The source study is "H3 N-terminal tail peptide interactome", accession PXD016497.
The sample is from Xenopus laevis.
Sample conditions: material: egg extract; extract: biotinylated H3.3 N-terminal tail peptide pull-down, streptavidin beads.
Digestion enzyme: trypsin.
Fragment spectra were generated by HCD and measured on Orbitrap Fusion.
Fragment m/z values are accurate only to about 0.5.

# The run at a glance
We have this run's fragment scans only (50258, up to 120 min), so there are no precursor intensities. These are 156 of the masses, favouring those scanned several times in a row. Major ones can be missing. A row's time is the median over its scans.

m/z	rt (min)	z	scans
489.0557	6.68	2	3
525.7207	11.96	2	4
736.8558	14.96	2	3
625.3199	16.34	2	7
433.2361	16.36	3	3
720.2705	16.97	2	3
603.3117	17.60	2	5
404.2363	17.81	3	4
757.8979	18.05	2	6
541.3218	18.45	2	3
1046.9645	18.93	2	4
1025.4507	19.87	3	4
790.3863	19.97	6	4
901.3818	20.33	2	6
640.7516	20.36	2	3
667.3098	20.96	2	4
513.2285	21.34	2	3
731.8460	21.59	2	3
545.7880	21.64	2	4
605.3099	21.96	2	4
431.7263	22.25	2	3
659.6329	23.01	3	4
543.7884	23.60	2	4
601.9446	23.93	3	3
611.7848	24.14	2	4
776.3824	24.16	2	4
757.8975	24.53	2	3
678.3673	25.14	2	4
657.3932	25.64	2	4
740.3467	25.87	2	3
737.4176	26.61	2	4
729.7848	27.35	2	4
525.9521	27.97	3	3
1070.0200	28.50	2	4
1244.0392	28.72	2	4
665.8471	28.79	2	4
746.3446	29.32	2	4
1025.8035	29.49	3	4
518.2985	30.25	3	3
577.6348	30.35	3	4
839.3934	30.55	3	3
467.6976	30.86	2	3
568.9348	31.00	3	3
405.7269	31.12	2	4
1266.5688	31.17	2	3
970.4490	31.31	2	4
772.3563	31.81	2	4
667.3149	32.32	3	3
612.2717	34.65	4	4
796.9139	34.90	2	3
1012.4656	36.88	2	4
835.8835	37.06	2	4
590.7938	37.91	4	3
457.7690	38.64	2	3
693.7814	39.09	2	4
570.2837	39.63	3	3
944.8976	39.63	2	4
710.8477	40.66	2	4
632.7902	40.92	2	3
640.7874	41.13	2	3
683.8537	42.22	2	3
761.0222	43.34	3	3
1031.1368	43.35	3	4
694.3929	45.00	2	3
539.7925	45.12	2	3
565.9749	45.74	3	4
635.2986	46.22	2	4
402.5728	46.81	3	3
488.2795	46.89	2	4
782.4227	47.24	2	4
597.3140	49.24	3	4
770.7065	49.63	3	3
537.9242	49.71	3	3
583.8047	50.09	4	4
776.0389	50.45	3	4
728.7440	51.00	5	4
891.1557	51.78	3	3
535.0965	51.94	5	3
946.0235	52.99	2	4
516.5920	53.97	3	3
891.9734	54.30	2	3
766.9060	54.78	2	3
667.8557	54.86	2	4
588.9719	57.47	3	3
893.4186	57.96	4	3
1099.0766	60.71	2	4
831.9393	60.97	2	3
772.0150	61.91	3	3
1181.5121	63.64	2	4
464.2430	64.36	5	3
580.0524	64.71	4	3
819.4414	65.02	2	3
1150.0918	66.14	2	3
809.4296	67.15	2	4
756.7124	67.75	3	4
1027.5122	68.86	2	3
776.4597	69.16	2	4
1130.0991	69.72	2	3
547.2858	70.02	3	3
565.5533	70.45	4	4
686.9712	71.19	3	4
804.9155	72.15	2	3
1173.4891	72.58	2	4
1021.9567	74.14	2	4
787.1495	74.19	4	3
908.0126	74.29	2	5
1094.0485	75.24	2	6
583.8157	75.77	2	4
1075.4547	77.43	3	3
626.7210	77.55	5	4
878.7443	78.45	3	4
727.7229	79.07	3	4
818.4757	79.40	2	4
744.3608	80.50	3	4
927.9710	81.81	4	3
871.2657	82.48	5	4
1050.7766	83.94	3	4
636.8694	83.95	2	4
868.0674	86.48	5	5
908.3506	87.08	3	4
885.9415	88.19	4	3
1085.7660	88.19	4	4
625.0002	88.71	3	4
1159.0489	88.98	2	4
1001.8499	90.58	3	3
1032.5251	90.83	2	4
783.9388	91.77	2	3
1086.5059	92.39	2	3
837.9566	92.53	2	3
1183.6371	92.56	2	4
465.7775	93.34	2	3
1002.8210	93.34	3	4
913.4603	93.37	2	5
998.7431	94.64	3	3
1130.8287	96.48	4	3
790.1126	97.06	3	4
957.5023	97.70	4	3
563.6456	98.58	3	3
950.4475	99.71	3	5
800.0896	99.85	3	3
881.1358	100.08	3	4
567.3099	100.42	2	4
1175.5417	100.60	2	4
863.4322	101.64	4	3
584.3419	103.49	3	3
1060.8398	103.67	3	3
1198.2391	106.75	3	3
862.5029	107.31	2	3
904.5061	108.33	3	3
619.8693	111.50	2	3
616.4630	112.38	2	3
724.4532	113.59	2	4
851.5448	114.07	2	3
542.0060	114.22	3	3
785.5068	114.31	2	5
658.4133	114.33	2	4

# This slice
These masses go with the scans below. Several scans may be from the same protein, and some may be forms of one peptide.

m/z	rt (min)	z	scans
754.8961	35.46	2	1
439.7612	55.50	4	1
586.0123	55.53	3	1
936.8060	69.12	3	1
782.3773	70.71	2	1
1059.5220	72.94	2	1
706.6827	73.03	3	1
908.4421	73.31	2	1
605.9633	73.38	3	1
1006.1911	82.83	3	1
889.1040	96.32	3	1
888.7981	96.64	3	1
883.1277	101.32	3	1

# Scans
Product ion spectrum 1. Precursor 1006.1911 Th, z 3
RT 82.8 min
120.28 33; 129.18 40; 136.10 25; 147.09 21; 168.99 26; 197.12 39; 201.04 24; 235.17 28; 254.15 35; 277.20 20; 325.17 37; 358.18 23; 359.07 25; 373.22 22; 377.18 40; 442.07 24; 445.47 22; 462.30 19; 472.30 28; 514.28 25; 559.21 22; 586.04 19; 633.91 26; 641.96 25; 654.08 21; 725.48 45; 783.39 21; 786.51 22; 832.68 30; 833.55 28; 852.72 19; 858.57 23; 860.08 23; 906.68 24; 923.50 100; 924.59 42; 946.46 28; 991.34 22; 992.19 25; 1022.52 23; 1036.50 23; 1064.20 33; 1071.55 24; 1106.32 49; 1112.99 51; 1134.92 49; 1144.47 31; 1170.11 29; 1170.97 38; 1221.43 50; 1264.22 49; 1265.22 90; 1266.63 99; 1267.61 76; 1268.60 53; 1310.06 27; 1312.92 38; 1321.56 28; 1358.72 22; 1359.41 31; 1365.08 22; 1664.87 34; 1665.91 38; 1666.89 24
Fragment matches: 147.09 y1+; 358.18 y3+; 514.28 y4+; 923.50 y8+; 1266.63 y11+; 633.91 y11++; 1664.87 y15+; 832.68 y15++; 991.34 y18++; 1134.92 y21++; 1170.11 y22++; 1264.22 y24++; 377.18 b4+; 1036.50 b11+; 129.18 y1-H2O+; 359.07 b4-H2O+; 472.30 b5-H2O+; 559.21 b6-H2O+; 462.30 a5+ or y8++; 725.48 y6+ or b15++; 1267.61 y11+ iso1; 1665.91 y15+ iso1
Putative peptide: AAFSLSTATVSTSQPMGLPVFPTPNRPNK
Estimated confidence: 90%

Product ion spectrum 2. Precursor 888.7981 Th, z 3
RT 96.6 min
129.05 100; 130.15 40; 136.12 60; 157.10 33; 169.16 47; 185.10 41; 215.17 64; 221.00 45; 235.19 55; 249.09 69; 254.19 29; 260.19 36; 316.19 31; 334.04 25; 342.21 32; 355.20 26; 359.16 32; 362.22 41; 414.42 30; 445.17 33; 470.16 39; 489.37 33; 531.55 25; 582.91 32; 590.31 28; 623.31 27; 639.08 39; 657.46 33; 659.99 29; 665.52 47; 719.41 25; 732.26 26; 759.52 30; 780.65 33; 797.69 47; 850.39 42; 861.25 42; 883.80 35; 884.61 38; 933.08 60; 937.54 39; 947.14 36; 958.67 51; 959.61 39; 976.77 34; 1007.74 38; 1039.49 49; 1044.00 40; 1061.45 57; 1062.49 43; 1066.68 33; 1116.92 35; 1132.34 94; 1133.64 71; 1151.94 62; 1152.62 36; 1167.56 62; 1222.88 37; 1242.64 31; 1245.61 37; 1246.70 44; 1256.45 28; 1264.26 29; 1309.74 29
Fragment matches: 260.19 y2+; 590.31 y6+; 1061.45 y10+; 531.55 y10++; 1132.34 y11+; 1245.61 y12+; 623.31 y12++; 958.67 y18++; 1151.94 y22++; 249.09 b2+; 362.22 b3+; 129.05 y1-H2O+; 221.00 a2+; 334.04 a3+; 1062.49 y10+ iso1
Putative peptide: M(+15.99)TLATDVTLDDLILAKDDLSGADIK isolated at M+1
Estimated confidence: 90%

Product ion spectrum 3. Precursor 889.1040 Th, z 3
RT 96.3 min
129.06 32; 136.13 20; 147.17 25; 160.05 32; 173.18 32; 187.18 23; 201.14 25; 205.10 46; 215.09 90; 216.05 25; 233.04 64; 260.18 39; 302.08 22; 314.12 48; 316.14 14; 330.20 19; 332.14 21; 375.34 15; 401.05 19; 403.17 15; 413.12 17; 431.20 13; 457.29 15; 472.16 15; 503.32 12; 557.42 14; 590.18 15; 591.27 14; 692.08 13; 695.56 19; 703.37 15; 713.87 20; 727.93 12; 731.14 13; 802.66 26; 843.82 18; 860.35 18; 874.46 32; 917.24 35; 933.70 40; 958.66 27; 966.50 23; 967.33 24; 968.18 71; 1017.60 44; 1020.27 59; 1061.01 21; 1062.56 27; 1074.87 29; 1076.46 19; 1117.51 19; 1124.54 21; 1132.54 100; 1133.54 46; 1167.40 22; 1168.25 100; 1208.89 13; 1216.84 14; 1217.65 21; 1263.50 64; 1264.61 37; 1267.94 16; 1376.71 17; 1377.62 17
Fragment matches: 147.17 y1+; 260.18 y2+; 375.34 y3+; 503.32 y5+; 590.18 y6+; 703.37 y7+; 933.70 y9+; 1132.54 y11+; 1263.50 y12+; 1376.71 y13+; 860.35 y16++; 917.24 y17++; 967.33 y18++; 1074.87 y20++; 1167.40 y22++; 1267.94 y24++; 233.04 b2+; 332.14 b3+; 403.17 b4+; 129.06 y1-H2O+; 958.66 y18-H2O++; 215.09 b2-H2O+; 314.12 b3-H2O+; 205.10 a2+; 802.66 b15++ or y15++; 1133.54 y11+ iso1; 1264.61 y12+ iso1; 1377.62 y13+ iso1
Putative peptide: MTVADDVTLDDLIMAKDDLSGADIK
Estimated confidence: 99%

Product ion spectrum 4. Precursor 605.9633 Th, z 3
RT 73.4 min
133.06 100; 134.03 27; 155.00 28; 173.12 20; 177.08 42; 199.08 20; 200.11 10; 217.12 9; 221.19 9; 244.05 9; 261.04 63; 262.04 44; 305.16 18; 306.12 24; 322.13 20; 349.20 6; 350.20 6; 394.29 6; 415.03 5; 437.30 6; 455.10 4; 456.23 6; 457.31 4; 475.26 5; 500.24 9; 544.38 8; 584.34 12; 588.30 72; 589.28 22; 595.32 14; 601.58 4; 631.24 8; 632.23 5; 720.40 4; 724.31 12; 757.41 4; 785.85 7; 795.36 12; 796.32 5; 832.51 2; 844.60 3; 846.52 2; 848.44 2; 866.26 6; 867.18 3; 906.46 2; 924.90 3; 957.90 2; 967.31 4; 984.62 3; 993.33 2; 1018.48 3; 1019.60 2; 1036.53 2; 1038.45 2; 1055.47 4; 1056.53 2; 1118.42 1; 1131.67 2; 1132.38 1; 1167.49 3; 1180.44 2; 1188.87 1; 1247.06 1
Fragment matches: 322.13 y2+; 437.30 y3+; 595.32 y5+; 724.31 y6+; 795.36 y7+; 866.26 y8+; 967.31 y9+; 1167.49 y11+; 584.34 y11++; 173.12 b2+; 305.16 y2-NH3+; 475.26 y9-H2O++; 155.00 b2-H2O+; 796.32 y7+ iso1; 867.18 y8+ iso1
Putative peptide: TASELFLSTAAEGTDFR
Estimated confidence: 99%

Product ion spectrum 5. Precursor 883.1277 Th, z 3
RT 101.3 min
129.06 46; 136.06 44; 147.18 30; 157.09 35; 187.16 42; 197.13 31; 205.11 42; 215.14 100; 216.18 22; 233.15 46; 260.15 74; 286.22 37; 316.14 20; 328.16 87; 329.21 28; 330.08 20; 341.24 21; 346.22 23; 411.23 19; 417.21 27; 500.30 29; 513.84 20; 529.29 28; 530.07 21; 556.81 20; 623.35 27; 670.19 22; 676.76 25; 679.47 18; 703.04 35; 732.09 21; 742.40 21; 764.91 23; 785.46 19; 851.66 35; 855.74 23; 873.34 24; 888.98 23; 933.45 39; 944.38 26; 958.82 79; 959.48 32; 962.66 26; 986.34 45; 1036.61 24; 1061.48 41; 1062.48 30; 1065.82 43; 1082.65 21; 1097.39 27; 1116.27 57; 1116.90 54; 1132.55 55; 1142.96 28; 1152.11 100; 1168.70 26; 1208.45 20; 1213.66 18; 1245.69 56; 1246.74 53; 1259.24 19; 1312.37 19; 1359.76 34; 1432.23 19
Fragment matches: 147.18 y1+; 260.15 y2+; 933.45 y9+; 1132.55 y11+; 1245.69 y12+; 623.35 y12++; 851.66 y16++; 958.82 y18++; 1065.82 y20++; 1116.27 y21++; 1208.45 y23++; 233.15 b2+; 346.22 b3+; 417.21 b4+; 129.06 y1-H2O+; 328.16 b3-H2O+; 500.30 b5-H2O+; 205.11 a2+; 1061.48 y10+ or b10+; 1246.74 y12+ iso1
Putative peptide: MTLATDVTLDDLILAKDDLSGADIK
Estimated confidence: 99%

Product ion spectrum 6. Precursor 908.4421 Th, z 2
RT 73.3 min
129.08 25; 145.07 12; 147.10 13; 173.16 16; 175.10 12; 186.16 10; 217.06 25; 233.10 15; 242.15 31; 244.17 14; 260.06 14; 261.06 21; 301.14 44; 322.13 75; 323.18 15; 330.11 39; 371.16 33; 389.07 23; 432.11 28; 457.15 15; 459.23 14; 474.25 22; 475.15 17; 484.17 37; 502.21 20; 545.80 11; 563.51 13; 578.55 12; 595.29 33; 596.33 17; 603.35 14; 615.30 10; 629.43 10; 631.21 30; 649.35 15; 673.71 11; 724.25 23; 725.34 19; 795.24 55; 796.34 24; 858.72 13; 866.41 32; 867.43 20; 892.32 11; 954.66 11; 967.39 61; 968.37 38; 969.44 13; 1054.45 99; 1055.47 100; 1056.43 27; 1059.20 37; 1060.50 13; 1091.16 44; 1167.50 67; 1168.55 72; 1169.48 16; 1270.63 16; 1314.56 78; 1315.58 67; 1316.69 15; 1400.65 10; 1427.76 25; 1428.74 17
The same neutral mass as scan 4, in a different charge state and at about the same time. Shared peaks include that scan's b2+, y2+, y5+, y6+, y7+, y8+, y9+ and y11+.
Fragment matches: 175.10 y1+; 322.13 y2+; 595.29 y5+; 724.25 y6+; 795.24 y7+; 866.41 y8+; 967.39 y9+; 1054.45 y10+; 1167.50 y11+; 1314.56 y12+; 1427.76 y13+; 173.16 b2+; 260.06 b3+; 389.07 b4+; 502.21 b5+; 649.35 b6+; 242.15 b3-H2O+; 371.16 b4-H2O+; 631.21 b6-H2O+; 145.07 a2+; 474.25 a5+; 484.17 b5-H2O+ or y9++; 796.34 y7+ iso1; 867.43 y8+ iso1; 968.37 y9+ iso1; 1315.58 y12+ iso1; 1428.74 y13+ iso1
Putative peptide: TASELFLSTAAEGTDFR
Estimated confidence: 99%

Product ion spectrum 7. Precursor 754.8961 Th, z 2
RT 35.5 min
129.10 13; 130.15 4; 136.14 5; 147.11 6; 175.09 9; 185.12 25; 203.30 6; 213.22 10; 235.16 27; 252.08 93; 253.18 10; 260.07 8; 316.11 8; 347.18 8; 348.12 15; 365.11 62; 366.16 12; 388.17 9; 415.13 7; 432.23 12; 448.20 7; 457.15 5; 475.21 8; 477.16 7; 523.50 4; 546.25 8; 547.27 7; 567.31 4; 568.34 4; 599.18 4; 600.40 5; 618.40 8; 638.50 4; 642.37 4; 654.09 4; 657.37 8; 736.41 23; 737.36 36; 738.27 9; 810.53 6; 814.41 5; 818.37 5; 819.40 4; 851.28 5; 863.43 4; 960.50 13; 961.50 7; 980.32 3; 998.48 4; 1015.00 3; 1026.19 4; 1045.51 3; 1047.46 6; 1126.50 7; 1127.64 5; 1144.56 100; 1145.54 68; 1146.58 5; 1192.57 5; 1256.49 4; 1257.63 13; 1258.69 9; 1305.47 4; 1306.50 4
Fragment matches: 147.11 y1+; 388.17 y4+; 475.21 y5+; 546.25 y6+; 863.43 y9+; 432.23 y9++; 960.50 y10+; 1047.46 y11+; 1144.56 y12+; 1257.63 y13+; 252.08 b2+; 365.11 b3+; 129.10 y1-H2O+; 457.15 y5-H2O+; 1126.50 y12-H2O+; 235.16 b2-NH3+; 348.12 b3-NH3+; 618.40 a6+; 366.16 b3+ iso1; 961.50 y10+ iso1; 1127.64 y12-H2O+ iso1; 1145.54 y12+ iso1; 1258.69 y13+ iso1
Putative peptide: NHIPSPIGFASGPSK
Estimated confidence: 99%

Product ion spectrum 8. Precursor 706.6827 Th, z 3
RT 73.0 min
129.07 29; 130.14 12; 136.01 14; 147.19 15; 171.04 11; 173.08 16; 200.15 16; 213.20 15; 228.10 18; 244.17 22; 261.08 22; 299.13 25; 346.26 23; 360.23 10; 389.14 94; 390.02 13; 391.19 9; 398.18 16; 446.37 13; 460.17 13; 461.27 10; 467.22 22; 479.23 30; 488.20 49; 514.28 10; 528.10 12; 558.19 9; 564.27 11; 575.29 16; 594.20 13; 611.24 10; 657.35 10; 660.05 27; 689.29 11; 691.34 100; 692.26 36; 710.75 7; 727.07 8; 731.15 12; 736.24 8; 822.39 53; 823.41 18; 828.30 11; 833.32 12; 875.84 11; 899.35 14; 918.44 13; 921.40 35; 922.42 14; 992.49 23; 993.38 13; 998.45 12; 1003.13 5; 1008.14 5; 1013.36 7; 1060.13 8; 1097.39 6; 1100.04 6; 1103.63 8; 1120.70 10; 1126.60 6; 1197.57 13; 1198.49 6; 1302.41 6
Fragment matches: 147.19 y1+; 479.23 y4+; 594.20 y5+; 691.34 y6+; 346.26 y6++; 822.39 y7+; 921.40 y8+; 992.49 y9+; 1003.13 y19++; 171.04 b2+; 299.13 b3+; 467.22 b5+; 564.27 b6+; 998.45 b10+; 1126.60 b11+; 1197.57 b12+; 129.07 y1-H2O+; 1103.63 y10-NH3+; 692.26 y6+ iso1; 823.41 y7+ iso1; 922.42 y8+ iso1; 993.38 y9+ iso1; 1198.49 b12+ iso1
Putative peptide: IGQPAPDFTAQAVMPDGQFK
Estimated confidence: 99%

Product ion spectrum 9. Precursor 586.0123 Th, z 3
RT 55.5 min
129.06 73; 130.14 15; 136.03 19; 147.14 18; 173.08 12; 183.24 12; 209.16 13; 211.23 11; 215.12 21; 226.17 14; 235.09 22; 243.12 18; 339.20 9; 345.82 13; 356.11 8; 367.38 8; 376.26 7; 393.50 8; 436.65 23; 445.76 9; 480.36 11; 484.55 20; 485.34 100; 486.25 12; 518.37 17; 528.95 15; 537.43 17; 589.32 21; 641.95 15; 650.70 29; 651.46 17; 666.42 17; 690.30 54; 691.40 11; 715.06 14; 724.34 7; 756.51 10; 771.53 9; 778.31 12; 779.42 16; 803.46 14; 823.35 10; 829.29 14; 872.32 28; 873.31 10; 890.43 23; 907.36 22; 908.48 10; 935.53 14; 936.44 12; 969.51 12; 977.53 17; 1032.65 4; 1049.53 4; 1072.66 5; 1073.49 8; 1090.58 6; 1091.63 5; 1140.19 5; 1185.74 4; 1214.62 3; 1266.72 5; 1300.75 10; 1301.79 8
Fragment matches: 147.14 y1+; 518.37 y4+; 589.32 y5+; 690.30 y6+; 345.82 y6++; 803.46 y7+; 890.43 y8+; 445.76 y8++; 977.53 y9+; 1090.58 y10+; 1300.75 y12+; 715.06 y13++; 771.53 y14++; 829.29 y15++; 215.12 b2+; 666.42 b6+; 779.42 b7+; 129.06 y1-H2O+; 480.36 y9-H2O++; 1072.66 y10-H2O+; 1073.49 y10-NH3+; 1185.74 y11-H2O+; 641.95 y12-H2O++; 935.53 b9-H2O+; 1049.53 b10-NH3+; 691.40 y6+ iso1; 1091.63 y10+ iso1; 1301.79 y12+ iso1
Putative peptide: VDLKPLLSSLTANKEK
Estimated confidence: 99%

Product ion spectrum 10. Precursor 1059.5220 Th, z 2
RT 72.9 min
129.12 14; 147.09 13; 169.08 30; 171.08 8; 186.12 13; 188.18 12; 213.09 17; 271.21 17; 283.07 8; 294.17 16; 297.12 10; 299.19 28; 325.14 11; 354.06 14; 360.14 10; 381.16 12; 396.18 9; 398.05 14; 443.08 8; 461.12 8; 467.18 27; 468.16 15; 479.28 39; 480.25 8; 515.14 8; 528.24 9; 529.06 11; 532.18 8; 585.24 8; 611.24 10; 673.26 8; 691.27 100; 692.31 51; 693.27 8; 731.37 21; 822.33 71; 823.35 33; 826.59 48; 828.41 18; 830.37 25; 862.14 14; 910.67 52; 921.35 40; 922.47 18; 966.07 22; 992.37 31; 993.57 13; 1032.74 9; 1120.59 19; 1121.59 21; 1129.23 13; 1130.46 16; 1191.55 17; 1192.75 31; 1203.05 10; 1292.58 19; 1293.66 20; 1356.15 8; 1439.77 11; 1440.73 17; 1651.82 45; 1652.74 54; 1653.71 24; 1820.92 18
The same neutral mass as scan 8, in a different charge state and at about the same time. Shared peaks include scan 8's b3+, b5+, y1+, y4+, y6+, y7+, y8+ and y9+.
Fragment matches: 147.09 y1+; 294.17 y2+; 479.28 y4+; 691.27 y6+; 822.33 y7+; 921.35 y8+; 992.37 y9+; 1120.59 y10+; 1191.55 y11+; 1292.58 y12+; 1439.77 y13+; 1651.82 y15+; 862.14 y16++; 910.67 y17++; 171.08 b2+; 299.19 b3+; 396.18 b4+; 467.18 b5+; 129.12 y1-H2O+; 461.12 y4-H2O+; 673.26 y6-H2O+; 271.21 a3+; 826.59 y15++ or b8+; 480.25 y4+ iso1; 692.31 y6+ iso1; 823.35 y7+ iso1; 922.47 y8+ iso1; 1652.74 y15+ iso1
Putative peptide: IGQPAPDFTAQAVMPDGQFK
Estimated confidence: 99%

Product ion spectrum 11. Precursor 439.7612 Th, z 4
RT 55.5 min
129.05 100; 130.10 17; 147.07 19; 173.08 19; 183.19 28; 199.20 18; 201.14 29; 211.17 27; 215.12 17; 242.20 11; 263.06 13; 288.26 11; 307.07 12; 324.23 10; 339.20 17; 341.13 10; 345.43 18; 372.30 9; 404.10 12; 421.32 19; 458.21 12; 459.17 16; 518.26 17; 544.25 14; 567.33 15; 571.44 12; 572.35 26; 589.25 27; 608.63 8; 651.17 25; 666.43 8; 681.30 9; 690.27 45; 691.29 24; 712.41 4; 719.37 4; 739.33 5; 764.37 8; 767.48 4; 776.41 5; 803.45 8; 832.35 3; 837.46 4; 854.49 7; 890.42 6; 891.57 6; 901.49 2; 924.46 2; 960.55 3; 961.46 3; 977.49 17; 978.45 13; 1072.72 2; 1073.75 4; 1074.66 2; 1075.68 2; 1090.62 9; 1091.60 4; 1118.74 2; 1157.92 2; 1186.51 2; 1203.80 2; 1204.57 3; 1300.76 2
The same neutral mass as scan 9, in a different charge state and at about the same time. Recurring here: that scan's y4+, y5+, y6+, y7+, y8+, y9+, y10+ and y12+.
Fragment matches: 147.07 y1+; 404.10 y3+; 518.26 y4+; 589.25 y5+; 690.27 y6+; 803.45 y7+; 890.42 y8+; 977.49 y9+; 1090.62 y10+; 1203.80 y11+; 1300.76 y12+; 651.17 y12++; 215.12 b2+; 666.43 b6+; 129.05 y1-H2O+; 572.35 y5-NH3+; 960.55 y9-NH3+; 691.29 y6+ iso1; 978.45 y9+ iso1; 1091.60 y10+ iso1
Putative peptide: VDLKPLLSSLTANKEK
Estimated confidence: 99%

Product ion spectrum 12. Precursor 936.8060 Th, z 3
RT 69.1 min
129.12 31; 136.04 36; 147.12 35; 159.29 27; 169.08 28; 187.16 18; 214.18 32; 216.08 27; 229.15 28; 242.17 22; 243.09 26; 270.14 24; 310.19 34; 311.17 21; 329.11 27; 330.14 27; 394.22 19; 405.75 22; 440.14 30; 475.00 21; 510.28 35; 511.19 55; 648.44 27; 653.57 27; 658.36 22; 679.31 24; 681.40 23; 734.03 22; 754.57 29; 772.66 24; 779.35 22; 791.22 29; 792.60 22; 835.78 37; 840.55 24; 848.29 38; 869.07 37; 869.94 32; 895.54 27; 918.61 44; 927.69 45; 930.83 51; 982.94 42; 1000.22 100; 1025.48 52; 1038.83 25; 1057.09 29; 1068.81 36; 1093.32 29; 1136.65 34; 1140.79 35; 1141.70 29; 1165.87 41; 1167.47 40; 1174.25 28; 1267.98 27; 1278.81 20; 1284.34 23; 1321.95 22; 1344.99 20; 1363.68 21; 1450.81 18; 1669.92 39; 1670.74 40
Fragment matches: 147.12 y1+; 216.08 y4++; 658.36 y6+; 1669.92 y15+; 835.78 y15++; 1000.22 y18++; 1140.79 y21++; 242.17 b2+; 329.11 b3+; 229.15 b4++; 129.12 y1-H2O+; 243.09 y2-H2O+; 510.28 b5-H2O+; 679.31 b7-NH3+; 214.18 a2+; 930.83 precursor-H2O+++; 1670.74 y15+ iso1
Putative peptide: QLSQAPALPMTPVMNSSQMHLNVANK isolated at M+1
Estimated confidence: 90%

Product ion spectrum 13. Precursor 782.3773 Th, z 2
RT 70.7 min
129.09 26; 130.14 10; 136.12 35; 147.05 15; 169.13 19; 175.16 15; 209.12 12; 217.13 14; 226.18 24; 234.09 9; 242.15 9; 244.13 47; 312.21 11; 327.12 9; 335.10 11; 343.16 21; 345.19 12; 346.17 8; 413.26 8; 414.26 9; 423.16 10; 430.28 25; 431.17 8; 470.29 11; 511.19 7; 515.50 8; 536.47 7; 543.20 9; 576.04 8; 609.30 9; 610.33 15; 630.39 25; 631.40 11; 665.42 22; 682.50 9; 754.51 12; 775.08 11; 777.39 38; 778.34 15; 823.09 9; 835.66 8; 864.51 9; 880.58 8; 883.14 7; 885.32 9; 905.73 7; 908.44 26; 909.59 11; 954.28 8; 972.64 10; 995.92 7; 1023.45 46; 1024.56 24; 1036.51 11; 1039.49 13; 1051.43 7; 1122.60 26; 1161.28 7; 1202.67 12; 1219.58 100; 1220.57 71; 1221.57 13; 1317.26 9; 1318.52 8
Fragment matches: 175.16 y1+; 343.16 y3+; 430.28 y4+; 630.39 y6+; 777.39 y7+; 908.44 y8+; 1023.45 y9+; 1122.60 y10+; 1219.58 y11+; 610.33 y11++; 217.13 b2+; 345.19 b3+; 1318.52 b12+; 413.26 y4-NH3+; 327.12 b3-H2O+; 414.26 a4+; 431.17 y4+ iso1; 631.40 y6+ iso1; 778.34 y7+ iso1; 909.59 y8+ iso1; 1024.56 y9+ iso1; 1220.57 y11+ iso1
Putative peptide: TDQPVDMFSLSPAR
Estimated confidence: 99%

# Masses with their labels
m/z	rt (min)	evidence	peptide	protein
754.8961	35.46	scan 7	NHIPSPIGFASGPSK	eif4enif1.S
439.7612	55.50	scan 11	VDLKPLLSSLTANKEK	eif4enif1.S
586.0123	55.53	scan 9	VDLKPLLSSLTANKEK	eif4enif1.S
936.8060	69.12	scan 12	QLSQAPALPMTPVMNSSQMHLNVANK isolated at M+1	Ankyrin repeat and KH domain-containing protein 1 isoform X1 (A0A1L8GXE6)
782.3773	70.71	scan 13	TDQPVDMFSLSPAR	Ankyrin repeat and KH domain-containing protein 1 isoform X1 (A0A1L8GXE6)
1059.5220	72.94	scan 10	IGQPAPDFTAQAVMPDGQFK	prdx1.S
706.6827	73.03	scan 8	IGQPAPDFTAQAVMPDGQFK	prdx1.S
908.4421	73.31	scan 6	TASELFLSTAAEGTDFR	Ankyrin repeat and KH domain-containing protein 1 isoform X1 (A0A1L8GXE6)
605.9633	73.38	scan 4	TASELFLSTAAEGTDFR	Ankyrin repeat and KH domain-containing protein 1 isoform X1 (A0A1L8GXE6)
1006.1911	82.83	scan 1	AAFSLSTATVSTSQPMGLPVFPTPNRPNK	a variant or close relative of Ankyrin repeat and KH domain-containing protein 1 isoform X1 (A0A1L8GXE6)
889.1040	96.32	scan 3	MTVADDVTLDDLIMAKDDLSGADIK	a variant or close relative of 26S proteasome regulatory subunit 4 (A0A974C7R6)
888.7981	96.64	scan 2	M(+15.99)TLATDVTLDDLILAKDDLSGADIK isolated at M+1	26S proteasome regulatory subunit 4 (A0A974C7R6)
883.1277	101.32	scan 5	MTLATDVTLDDLILAKDDLSGADIK	26S proteasome regulatory subunit 4 (A0A974C7R6)

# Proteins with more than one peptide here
- Scans 1, 4, 6, 12 and 13: 4 peptides of Ankyrin repeat and KH domain-containing protein 1 isoform X1 (LOC108710905, A0A1L8GXE6) or of its close relatives.
- Scans 2, 3 and 5: 2 peptides of 26S proteasome regulatory subunit 4 (XELAEV_18039531mg, A0A974C7R6) or of its close relatives.
- Scans 7, 9 and 11: 2 peptides of Eukaryotic translation initiation factor 4E nuclear import factor 1 S homeolog isoform X1 (eif4enif1.S, A0A8J1LRY4). These scans cover residues 431-446 and 603-617 of its 983 residues.